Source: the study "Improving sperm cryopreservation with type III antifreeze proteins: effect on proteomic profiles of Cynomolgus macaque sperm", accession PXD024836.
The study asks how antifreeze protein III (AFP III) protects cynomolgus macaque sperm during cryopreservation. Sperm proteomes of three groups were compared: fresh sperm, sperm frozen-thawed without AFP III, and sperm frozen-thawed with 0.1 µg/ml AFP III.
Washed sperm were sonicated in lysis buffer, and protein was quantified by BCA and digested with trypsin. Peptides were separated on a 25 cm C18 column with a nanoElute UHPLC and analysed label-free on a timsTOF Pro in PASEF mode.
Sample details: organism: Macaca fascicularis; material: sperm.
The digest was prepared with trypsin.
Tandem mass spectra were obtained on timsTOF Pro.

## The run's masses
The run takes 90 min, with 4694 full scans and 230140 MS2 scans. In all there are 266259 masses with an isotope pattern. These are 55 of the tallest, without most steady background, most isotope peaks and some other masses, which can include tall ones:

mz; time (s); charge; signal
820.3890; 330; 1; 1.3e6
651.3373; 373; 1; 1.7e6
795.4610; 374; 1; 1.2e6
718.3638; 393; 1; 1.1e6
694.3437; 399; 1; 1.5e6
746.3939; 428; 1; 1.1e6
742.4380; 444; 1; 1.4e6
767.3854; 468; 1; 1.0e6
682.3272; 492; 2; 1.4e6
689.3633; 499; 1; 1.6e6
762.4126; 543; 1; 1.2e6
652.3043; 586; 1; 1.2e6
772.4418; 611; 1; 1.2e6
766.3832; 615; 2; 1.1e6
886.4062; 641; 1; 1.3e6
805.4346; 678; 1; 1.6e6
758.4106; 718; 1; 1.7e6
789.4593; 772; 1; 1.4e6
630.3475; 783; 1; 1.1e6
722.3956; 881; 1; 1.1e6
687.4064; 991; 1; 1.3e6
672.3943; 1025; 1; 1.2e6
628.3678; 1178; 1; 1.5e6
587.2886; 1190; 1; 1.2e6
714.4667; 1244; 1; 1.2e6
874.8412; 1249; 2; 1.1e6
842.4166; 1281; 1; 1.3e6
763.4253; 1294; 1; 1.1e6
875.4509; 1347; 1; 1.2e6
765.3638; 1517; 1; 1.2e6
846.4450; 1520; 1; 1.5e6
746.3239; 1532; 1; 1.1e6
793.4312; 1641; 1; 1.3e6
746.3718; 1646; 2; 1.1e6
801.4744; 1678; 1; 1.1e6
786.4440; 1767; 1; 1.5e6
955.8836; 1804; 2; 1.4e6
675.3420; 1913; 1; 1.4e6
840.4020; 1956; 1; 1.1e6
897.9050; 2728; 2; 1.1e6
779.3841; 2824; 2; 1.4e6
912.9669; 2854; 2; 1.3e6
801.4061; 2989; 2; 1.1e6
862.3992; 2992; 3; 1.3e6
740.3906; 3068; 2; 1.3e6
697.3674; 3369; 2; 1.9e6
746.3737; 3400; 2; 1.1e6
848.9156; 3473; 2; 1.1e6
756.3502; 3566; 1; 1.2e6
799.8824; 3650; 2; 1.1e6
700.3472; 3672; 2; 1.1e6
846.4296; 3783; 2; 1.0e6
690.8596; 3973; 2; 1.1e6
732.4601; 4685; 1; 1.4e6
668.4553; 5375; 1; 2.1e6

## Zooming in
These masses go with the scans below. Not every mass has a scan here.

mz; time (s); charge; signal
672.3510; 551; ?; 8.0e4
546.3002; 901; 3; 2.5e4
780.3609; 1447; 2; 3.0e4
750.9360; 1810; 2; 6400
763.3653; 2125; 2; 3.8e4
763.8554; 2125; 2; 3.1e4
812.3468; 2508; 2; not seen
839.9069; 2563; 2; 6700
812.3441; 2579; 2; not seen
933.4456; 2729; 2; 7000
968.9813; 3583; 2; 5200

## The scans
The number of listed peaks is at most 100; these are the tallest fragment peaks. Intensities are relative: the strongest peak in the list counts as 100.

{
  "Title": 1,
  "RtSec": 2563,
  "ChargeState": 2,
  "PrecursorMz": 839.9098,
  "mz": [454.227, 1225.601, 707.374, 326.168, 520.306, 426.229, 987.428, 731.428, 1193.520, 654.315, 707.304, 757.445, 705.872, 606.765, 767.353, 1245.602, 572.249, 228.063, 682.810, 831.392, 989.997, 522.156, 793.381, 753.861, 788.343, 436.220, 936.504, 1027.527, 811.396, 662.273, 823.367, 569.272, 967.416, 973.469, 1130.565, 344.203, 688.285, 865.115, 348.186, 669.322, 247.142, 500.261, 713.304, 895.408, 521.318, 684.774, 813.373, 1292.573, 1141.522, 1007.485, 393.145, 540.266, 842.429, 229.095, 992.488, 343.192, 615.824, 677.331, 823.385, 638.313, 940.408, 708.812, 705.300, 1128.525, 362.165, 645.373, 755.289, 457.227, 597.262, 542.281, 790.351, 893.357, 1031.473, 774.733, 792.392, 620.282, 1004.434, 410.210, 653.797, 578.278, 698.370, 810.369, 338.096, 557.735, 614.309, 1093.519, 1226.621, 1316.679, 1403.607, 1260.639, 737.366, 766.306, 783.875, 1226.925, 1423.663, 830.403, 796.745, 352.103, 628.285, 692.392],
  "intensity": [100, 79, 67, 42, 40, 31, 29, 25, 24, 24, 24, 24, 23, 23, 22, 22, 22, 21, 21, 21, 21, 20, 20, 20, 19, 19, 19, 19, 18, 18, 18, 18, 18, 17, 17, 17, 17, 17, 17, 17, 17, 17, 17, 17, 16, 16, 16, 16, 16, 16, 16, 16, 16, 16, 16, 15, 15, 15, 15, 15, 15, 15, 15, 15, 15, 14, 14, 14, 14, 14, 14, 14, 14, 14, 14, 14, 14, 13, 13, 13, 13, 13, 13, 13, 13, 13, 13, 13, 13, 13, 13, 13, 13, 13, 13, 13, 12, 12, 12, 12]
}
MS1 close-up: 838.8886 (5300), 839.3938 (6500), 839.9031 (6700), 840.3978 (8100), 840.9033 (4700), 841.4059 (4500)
Likeliest peptide: PLDQPSSFDATPYIK [65%]
Peak labels: y4 = 520.306, y6 = 692.392, y11 = 1225.601, y12²⁺ = 677.331, b3 = 326.168, b4 = 454.227, b6 = 638.313, b9 = 987.428, b4-H2O = 436.220, a4 = 426.229, p-NH3²⁺ = 831.392, internal TPY = 362.165

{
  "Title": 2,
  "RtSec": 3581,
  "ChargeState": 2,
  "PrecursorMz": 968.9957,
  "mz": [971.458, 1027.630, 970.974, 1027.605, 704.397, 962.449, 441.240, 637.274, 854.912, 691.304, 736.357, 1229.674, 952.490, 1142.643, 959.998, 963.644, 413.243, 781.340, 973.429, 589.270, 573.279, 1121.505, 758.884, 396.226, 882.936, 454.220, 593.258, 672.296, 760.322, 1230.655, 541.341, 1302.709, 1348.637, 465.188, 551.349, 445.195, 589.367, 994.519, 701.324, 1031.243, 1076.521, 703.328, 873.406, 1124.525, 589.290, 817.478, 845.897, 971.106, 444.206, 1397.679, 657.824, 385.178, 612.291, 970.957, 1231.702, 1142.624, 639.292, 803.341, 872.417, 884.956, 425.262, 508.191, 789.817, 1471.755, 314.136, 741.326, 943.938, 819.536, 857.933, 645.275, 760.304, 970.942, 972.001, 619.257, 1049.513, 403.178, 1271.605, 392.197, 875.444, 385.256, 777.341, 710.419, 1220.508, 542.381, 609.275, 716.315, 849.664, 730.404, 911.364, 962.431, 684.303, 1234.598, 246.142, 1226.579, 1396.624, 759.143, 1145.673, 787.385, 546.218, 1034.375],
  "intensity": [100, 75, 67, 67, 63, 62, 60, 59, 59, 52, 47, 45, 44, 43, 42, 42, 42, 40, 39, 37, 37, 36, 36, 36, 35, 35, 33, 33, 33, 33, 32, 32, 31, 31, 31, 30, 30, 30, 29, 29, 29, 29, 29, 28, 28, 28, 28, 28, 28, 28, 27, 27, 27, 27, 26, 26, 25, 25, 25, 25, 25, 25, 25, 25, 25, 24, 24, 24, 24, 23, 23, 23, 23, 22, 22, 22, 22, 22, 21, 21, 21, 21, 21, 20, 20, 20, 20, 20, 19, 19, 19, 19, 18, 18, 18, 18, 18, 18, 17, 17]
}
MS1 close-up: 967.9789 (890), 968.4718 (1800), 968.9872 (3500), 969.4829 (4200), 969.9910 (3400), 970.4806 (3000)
Likeliest peptide: TATESFASDPILYRPVAV [90%]
Peak labels: y5 = 541.341, y6 = 704.397, y7 = 817.478, y9 = 1027.630, y10 = 1142.643, y11 = 1229.674, y16²⁺ = 882.936, b4 = 403.178, b6 = 637.274, b13 = 1396.624, b6-H2O = 619.257, b8-H2O = 777.341, a3 = 246.142, p-H2O²⁺ = 959.998

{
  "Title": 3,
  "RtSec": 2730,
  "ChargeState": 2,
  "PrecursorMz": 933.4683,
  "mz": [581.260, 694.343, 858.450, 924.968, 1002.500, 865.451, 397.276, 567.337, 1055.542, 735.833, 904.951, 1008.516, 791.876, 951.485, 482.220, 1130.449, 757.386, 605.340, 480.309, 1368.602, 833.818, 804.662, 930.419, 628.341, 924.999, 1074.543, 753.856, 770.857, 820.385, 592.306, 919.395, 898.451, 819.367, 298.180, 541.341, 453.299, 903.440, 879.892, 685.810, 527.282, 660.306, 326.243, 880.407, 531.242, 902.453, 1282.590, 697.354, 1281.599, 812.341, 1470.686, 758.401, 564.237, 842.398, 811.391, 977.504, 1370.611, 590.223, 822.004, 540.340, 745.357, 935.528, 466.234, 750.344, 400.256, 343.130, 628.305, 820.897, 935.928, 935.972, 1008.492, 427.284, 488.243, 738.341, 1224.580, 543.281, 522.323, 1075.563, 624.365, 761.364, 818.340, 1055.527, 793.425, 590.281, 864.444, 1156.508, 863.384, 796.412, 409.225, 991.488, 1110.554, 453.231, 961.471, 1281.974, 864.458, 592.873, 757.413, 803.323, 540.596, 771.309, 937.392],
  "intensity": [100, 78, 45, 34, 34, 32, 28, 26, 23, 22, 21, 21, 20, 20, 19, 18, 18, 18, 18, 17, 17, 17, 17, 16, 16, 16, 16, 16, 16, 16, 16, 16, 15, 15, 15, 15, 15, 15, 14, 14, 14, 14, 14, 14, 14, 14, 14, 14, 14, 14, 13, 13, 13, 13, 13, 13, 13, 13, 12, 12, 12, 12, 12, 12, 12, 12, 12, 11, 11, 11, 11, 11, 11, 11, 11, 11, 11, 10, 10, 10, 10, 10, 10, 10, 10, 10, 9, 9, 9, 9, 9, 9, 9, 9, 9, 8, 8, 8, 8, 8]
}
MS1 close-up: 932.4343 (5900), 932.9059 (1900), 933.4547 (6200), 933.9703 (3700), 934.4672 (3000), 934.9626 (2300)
Likeliest peptide: TTPKLGDRASHGQSSPAR [25%]; alternatively NTTYITLGTMQPQEIR [10%]
More than one sequence is compatible with the scan.
Peak labels for the leading candidate: b5 = 541.341, y6-NH3 = 628.305, b15-NH3²⁺ = 753.856, p-NH3²⁺ = 924.968

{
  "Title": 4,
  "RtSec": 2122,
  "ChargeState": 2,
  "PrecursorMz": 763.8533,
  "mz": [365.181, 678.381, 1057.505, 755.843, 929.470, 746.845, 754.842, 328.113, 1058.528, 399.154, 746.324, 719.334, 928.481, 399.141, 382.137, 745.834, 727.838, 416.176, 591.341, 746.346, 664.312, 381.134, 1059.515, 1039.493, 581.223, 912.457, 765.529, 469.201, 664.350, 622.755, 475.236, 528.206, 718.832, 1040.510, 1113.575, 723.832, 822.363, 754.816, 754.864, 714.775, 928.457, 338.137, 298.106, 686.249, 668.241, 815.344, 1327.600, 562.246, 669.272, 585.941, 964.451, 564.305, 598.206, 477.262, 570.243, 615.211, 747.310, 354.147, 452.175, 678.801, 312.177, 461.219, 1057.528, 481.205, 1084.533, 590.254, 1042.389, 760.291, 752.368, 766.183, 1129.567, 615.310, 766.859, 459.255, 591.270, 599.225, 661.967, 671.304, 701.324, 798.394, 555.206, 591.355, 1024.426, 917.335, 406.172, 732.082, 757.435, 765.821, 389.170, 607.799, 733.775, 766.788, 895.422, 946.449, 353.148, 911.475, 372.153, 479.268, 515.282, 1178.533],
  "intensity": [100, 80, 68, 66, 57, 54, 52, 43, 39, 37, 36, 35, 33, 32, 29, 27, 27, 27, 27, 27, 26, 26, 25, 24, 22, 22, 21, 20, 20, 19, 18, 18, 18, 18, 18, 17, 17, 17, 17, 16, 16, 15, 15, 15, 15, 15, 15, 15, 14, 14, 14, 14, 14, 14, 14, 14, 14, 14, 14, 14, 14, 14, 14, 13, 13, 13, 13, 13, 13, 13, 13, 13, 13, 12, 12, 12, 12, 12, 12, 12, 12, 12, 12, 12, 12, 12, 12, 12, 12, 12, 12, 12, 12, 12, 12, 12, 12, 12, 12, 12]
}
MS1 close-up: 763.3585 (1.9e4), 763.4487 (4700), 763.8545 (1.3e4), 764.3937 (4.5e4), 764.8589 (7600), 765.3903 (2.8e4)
Likeliest peptide: AQ[-17.0265]DTAESYSLISMK [40%]
Peak labels: y3 = 365.181, y5 = 591.355, y6 = 678.381, y8 = 928.481, y9 = 1057.528, y11²⁺ = 615.310, b3 = 298.106, b4 = 399.154, b6 = 599.225, y9-H2O = 1039.493, y9-NH3 = 1040.510, y12-NH3 = 1327.600, y12-NH3²⁺ = 664.312, y13-H2O²⁺ = 719.334, b4-H2O = 381.134, b5-H2O = 452.175, b6-H2O = 581.223, b7-H2O = 668.241, p-H2O²⁺ = 754.842, internal Q[-17.0265]DT = 328.113, internal SYS = 338.137, internal TAES = 389.170

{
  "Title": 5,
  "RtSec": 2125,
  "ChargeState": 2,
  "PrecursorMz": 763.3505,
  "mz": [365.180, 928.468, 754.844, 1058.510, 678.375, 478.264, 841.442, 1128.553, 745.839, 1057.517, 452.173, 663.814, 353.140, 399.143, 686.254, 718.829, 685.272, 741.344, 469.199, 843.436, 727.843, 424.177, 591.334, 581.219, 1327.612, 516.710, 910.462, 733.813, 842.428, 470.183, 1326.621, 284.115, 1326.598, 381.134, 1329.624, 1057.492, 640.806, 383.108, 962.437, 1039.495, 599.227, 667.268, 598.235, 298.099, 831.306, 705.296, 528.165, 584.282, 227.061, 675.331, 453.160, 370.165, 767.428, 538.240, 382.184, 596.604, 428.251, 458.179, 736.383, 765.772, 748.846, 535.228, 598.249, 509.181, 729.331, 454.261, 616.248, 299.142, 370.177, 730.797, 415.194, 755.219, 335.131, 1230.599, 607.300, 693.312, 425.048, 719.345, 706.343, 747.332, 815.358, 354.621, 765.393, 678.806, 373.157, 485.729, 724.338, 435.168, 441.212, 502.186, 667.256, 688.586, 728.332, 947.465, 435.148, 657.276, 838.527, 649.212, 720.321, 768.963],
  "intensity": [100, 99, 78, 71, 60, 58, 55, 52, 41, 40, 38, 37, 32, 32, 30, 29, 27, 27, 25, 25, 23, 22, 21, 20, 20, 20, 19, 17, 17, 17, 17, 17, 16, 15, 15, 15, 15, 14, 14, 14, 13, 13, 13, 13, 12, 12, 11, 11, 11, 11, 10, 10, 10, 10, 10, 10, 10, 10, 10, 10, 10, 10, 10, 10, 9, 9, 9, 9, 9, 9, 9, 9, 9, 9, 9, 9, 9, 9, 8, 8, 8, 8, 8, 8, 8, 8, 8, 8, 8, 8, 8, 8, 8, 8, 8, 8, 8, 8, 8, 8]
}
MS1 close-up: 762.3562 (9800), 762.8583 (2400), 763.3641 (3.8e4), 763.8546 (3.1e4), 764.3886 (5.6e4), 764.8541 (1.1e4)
Likeliest peptide: AQDT[-18.0106]AESYSLISMK [45%]; alternatively AQD[-18.0106]TAESYSLISMK [40%]
Positional isomers that this scan does not fully resolve.
Peak labels for the leading candidate: y3 = 365.180, y4 = 478.264, y6 = 678.375, y7 = 841.442, y8 = 928.468, y9 = 1057.517, y10 = 1128.553, y12 = 1326.621, y12²⁺ = 663.814, y13²⁺ = 727.843, b5 = 469.199, b6 = 598.249, b7 = 685.272, y8-H2O = 910.462, y9-H2O = 1039.495, y13-H2O²⁺ = 718.829, y13-NH3²⁺ = 719.345, b3-NH3 = 298.099, b4-NH3 = 381.134, b5-NH3 = 452.173, b6-NH3 = 581.219, b7-H2O = 667.268, b8-NH3 = 831.306, a7 = 657.276, p-NH3²⁺ = 754.844

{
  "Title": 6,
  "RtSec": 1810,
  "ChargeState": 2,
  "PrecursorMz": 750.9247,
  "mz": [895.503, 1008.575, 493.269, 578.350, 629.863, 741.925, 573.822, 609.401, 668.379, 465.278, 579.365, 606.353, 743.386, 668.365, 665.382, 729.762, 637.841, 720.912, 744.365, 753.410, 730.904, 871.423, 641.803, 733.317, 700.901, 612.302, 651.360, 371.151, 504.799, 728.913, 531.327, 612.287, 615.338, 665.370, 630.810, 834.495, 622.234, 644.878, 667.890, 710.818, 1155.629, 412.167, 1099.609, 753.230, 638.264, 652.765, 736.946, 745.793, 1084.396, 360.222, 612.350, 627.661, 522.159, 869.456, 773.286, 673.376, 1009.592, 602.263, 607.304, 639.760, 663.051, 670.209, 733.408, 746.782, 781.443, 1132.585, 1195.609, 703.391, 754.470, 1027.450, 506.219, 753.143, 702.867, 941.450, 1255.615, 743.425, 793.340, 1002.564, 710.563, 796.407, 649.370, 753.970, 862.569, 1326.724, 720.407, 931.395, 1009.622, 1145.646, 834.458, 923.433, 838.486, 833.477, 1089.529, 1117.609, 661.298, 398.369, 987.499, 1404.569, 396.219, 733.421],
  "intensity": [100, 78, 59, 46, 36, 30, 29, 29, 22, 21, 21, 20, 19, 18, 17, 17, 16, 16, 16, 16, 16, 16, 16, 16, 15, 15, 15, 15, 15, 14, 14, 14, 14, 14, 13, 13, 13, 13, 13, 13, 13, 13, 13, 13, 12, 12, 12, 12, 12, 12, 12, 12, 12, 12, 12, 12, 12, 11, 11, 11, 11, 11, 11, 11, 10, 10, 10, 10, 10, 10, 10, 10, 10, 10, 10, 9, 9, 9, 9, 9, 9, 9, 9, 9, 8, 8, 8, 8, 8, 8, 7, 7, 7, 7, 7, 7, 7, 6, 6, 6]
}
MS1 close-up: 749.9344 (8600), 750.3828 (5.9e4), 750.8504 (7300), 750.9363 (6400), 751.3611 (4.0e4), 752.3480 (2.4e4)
Likeliest peptide: EILHLGGIHTIAAR [99%]
Peak labels: y5 = 531.327, y6 = 668.379, y8 = 838.486, y9 = 895.503, y10 = 1008.575, y10²⁺ = 504.799, y11 = 1145.646, y12²⁺ = 629.863, b4 = 493.269, b5 = 606.353, b7 = 720.407, b8 = 833.477, b13 = 1326.724, y6-NH3 = 651.360, a4 = 465.278, p-H2O²⁺ = 741.925

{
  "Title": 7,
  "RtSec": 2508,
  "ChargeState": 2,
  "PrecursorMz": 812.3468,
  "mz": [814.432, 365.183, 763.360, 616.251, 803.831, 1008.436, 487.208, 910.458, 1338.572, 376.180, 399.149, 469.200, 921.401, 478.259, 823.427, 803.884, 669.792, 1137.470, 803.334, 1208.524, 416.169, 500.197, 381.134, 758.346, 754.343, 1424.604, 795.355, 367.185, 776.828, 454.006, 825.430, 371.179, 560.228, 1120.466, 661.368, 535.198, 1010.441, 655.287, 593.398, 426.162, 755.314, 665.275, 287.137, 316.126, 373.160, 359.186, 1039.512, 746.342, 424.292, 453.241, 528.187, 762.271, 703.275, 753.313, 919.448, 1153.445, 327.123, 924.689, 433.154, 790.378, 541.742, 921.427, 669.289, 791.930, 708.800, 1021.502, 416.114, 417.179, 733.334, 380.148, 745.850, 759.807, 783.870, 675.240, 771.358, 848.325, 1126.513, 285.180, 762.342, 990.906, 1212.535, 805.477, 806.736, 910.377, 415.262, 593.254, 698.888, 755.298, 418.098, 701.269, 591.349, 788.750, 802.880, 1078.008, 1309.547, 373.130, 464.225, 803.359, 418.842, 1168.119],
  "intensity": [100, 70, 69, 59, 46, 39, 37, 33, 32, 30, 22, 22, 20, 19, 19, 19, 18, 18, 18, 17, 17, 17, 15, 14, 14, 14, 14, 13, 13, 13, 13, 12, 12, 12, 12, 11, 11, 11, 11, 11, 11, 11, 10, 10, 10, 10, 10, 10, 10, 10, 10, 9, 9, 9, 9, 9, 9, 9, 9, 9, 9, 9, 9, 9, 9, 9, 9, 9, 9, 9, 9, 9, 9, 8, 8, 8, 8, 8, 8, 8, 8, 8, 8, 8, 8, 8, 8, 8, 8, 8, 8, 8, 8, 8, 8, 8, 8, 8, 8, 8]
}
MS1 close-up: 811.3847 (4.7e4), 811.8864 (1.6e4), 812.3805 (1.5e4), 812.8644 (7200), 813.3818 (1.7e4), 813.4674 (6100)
Likeliest peptide: AQDTAESYS[+79.9663]LISMK [99%]
Peak labels: y3 = 365.183, y4 = 478.259, y5 = 591.349, y6 = 758.346, y7 = 921.401, y8 = 1008.436, y9 = 1137.470, y10 = 1208.524, y11 = 1309.547, y11²⁺ = 655.287, y12 = 1424.604, y13²⁺ = 776.828, b4 = 416.169, b5 = 487.208, b6 = 616.251, b7 = 703.275, y7-H3PO4 = 823.427, y8-H3PO4 = 910.458, y9-H3PO4 = 1039.512, y9-NH3 = 1120.466, b4-NH3 = 399.149, b5-H2O = 469.200, b8-H2O = 848.325, a3 = 287.137, p-H3PO4²⁺ = 763.360, p-H2O²⁺ = 803.334, p-NH3²⁺ = 803.831, internal SYS[+79.9663] = 418.098

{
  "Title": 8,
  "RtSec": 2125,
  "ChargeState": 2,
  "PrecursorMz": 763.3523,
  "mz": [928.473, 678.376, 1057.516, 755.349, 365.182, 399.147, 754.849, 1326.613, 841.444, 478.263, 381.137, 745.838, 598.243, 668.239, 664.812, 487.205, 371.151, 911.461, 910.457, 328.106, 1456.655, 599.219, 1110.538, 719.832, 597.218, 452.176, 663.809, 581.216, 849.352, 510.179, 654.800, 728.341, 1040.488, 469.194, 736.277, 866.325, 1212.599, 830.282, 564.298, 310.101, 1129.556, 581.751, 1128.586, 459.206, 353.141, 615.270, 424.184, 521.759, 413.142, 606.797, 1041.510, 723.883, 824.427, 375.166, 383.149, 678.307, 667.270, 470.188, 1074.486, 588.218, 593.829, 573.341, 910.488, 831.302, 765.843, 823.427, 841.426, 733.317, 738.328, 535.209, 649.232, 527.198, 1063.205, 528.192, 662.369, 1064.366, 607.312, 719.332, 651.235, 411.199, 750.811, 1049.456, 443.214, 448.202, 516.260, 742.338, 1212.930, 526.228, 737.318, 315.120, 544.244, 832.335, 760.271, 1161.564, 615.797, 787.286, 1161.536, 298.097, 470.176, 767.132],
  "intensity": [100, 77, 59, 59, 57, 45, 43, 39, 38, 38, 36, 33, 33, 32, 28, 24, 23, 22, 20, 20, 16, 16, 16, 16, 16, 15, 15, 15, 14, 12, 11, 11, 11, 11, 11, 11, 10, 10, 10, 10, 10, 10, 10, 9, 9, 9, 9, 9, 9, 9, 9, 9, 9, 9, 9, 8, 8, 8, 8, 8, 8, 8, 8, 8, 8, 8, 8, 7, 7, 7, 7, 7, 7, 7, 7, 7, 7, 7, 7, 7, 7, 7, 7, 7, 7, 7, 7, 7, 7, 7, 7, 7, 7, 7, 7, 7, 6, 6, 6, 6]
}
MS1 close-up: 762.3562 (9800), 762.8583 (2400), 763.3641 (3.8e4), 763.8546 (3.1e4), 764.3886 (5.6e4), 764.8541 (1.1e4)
Likeliest peptide: AQDT[-18.0106]AESYSLISMK [50%]; alternatively AQD[-18.0106]TAESYSLISMK [20%]; alternatively AQDTAE[-18.0106]SYSLISMK [10%]
Positional isomers that this scan does not fully resolve.
Peak labels for the leading candidate: y3 = 365.182, y4 = 478.263, y6 = 678.376, y7 = 841.444, y8 = 928.473, y9 = 1057.516, y12 = 1326.613, y12²⁺ = 663.809, b5 = 469.194, b6 = 598.243, b11 = 1161.536, y5-H2O = 573.341, y7-H2O = 823.427, y7-NH3 = 824.427, y8-H2O = 910.457, y9-NH3 = 1040.488, y10-H2O = 1110.538, y12-H2O²⁺ = 654.800, y13-NH3²⁺ = 719.332, b3-NH3 = 298.097, b4-NH3 = 381.137, b5-NH3 = 452.176, b6-NH3 = 581.216, b7-H2O = 667.270, b7-NH3 = 668.239, b8-NH3 = 831.302, p-NH3²⁺ = 754.849, internal T[-18.0106]AES = 371.151, internal DT[-18.0106]AE = 399.147, p-NH3²⁺ isotope = 755.349, y8-H2O isotope = 911.461

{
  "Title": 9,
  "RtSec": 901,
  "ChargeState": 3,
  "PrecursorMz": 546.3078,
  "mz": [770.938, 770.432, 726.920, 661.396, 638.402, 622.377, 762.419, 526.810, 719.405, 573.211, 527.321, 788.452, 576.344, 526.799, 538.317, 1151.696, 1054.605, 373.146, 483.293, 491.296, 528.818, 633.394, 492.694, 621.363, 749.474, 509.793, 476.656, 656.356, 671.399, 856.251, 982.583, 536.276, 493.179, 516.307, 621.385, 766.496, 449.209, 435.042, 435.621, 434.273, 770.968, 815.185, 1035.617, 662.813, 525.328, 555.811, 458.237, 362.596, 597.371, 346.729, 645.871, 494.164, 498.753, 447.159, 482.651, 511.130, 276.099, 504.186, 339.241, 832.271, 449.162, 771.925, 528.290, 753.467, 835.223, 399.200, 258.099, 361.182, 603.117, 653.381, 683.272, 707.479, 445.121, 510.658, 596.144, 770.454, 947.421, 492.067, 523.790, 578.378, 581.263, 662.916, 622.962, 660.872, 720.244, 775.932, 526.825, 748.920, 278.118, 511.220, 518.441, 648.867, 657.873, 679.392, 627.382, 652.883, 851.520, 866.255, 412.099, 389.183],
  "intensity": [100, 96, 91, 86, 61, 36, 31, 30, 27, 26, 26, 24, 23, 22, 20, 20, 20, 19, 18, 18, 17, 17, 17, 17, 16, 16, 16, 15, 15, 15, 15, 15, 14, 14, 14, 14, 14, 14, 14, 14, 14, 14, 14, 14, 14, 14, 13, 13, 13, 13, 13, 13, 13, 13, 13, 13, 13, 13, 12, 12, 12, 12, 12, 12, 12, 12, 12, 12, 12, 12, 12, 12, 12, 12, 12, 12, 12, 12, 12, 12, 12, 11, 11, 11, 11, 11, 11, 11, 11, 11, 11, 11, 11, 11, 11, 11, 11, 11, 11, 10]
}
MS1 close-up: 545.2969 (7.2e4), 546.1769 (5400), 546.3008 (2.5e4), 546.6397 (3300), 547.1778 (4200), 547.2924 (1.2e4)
Likeliest peptide: PSMGLVANTKPIRPR [99%]
Peak labels: y5 = 638.402, y6 = 766.496, y7²⁺ = 434.273, y8²⁺ = 491.296, y9²⁺ = 526.825, y10 = 1151.696, y10²⁺ = 576.344, y12²⁺ = 661.396, y13²⁺ = 726.920, y14²⁺ = 770.432, b4 = 373.146, y5-NH3 = 621.385, y6-NH3 = 749.474, y9-NH3 = 1035.617, y12-NH3²⁺ = 652.883, internal SMG = 276.099, internal SMGL = 389.183, y12-NH3²⁺ isotope = 653.381, y14²⁺ isotope = 770.938

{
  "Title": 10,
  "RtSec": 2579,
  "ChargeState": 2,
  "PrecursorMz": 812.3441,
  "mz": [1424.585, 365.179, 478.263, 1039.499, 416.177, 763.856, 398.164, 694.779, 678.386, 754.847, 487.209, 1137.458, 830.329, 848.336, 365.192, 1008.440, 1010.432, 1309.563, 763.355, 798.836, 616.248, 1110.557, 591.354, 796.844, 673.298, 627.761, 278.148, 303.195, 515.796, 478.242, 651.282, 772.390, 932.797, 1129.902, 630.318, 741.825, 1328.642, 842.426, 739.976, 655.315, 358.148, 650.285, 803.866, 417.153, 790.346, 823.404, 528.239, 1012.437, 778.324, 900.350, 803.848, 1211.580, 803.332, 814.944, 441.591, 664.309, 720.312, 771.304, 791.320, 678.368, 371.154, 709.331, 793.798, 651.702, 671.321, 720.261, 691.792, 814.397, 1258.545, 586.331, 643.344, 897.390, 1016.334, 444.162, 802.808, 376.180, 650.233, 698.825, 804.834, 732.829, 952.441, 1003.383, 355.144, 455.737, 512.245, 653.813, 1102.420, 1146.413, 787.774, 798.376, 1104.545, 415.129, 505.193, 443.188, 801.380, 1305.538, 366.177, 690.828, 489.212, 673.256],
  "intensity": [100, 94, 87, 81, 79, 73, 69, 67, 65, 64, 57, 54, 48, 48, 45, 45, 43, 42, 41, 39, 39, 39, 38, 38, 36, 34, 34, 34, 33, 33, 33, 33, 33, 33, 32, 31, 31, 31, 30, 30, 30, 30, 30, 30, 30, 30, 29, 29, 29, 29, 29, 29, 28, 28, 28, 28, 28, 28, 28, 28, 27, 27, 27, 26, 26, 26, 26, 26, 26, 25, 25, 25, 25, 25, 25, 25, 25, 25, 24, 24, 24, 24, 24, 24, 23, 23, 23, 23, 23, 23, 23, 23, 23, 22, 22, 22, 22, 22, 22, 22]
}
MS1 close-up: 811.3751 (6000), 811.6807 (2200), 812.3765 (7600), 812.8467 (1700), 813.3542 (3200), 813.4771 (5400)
Same precursor as scan 7. A modification may sit on another residue here, which would move the fragments between the two sites. Recurring here: scan 7's b6, y3, y4, y5, y8, y9, y11 and y12.
Likeliest peptide: AQDTAES[+79.9663]YSLISMK [95%]
Peak labels: y2 = 278.148, y3 = 365.179, y4 = 478.263, y5 = 591.354, y6 = 678.386, y8 = 1008.440, y9 = 1137.458, y11 = 1309.563, y12 = 1424.585, b4 = 416.177, b5 = 487.209, b6 = 616.248, b10 = 1146.413, y8-H3PO4²⁺ = 455.737, y9-H3PO4 = 1039.499, y10-H3PO4 = 1110.557, y11-H3PO4 = 1211.580, b4-H2O = 398.164, b8-H3PO4 = 848.336, b9-NH3 = 1016.334, p-H3PO4²⁺ = 763.355, p-H2O²⁺ = 803.332, p-NH3²⁺ = 803.848, p-H3PO4²⁺ isotope = 763.856

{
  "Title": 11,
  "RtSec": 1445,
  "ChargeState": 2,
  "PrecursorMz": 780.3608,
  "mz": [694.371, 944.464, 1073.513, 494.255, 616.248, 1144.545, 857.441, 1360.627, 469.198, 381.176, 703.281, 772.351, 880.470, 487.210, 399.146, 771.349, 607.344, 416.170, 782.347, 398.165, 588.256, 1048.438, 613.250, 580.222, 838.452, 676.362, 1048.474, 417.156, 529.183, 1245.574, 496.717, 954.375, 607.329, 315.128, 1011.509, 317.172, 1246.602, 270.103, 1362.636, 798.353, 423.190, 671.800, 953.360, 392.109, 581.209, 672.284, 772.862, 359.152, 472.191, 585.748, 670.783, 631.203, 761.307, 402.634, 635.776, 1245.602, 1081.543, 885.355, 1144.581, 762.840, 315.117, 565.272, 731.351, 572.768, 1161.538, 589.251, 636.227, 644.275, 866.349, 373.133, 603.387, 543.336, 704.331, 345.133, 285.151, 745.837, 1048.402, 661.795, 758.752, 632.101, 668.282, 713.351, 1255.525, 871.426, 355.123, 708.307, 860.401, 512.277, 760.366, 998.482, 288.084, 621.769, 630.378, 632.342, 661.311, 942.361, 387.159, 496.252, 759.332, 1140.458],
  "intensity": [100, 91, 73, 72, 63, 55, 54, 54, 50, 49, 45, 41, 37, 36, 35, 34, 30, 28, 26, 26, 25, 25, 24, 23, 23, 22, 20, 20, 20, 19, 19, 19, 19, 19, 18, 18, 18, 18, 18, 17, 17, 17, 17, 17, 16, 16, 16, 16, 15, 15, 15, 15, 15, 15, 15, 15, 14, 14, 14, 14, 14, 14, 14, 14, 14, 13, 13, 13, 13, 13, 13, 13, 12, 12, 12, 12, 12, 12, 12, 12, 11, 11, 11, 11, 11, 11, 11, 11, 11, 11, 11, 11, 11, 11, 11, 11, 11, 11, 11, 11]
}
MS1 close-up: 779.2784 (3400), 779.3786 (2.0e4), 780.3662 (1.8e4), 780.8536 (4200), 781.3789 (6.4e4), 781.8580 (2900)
Compared with scan 10, this peptide measures about 63.97 Da lighter. Shared peaks include that scan's b4, b5 and b6. Shifted by that mass: scan 10's y8 to 944.464, y9 to 1073.513, y11 to 1245.602, y12 to 1360.627.
Likeliest peptide: AQDTAESYSLISM[+15.9949]K [99%]
Peak labels: y3 = 381.176, y4 = 494.255, y5 = 607.344, y6 = 694.371, y7 = 857.441, y8 = 944.464, y9 = 1073.513, y10 = 1144.545, y10²⁺ = 572.768, y11 = 1245.602, y12 = 1360.627, b3 = 315.128, b4 = 416.170, b5 = 487.210, b6 = 616.248, b7 = 703.281, b8 = 866.349, b9 = 953.360, y6-CH4SO = 630.378, y6-H2O = 676.362, y8-CH4SO = 880.470, y12-H2O²⁺ = 671.800, b4-H2O = 398.165, b4-NH3 = 399.146, b5-H2O = 469.198, b10-H2O = 1048.474, b11-H2O = 1161.538, a6 = 588.256, p-H2O²⁺ = 771.349, internal DTAE = 417.156, y11 isotope = 1246.602

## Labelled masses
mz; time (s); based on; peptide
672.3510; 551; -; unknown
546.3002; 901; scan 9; PSMGLVANTKPIRPR
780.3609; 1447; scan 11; AQDTAESYSLISM[+15.9949]K
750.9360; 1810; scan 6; EILHLGGIHTIAAR
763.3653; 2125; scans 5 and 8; AQDT[-18.0106]AESYSLISMK (only a guess)
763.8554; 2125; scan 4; AQ[-17.0265]DTAESYSLISMK (only a guess)
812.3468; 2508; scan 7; AQDTAESYS[+79.9663]LISMK
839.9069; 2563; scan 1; PLDQPSSFDATPYIK (uncertain)
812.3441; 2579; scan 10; AQDTAES[+79.9663]YSLISMK
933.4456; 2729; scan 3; TTPKLGDRASHGQSSPAR (only a guess)
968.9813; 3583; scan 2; TATESFASDPILYRPVAV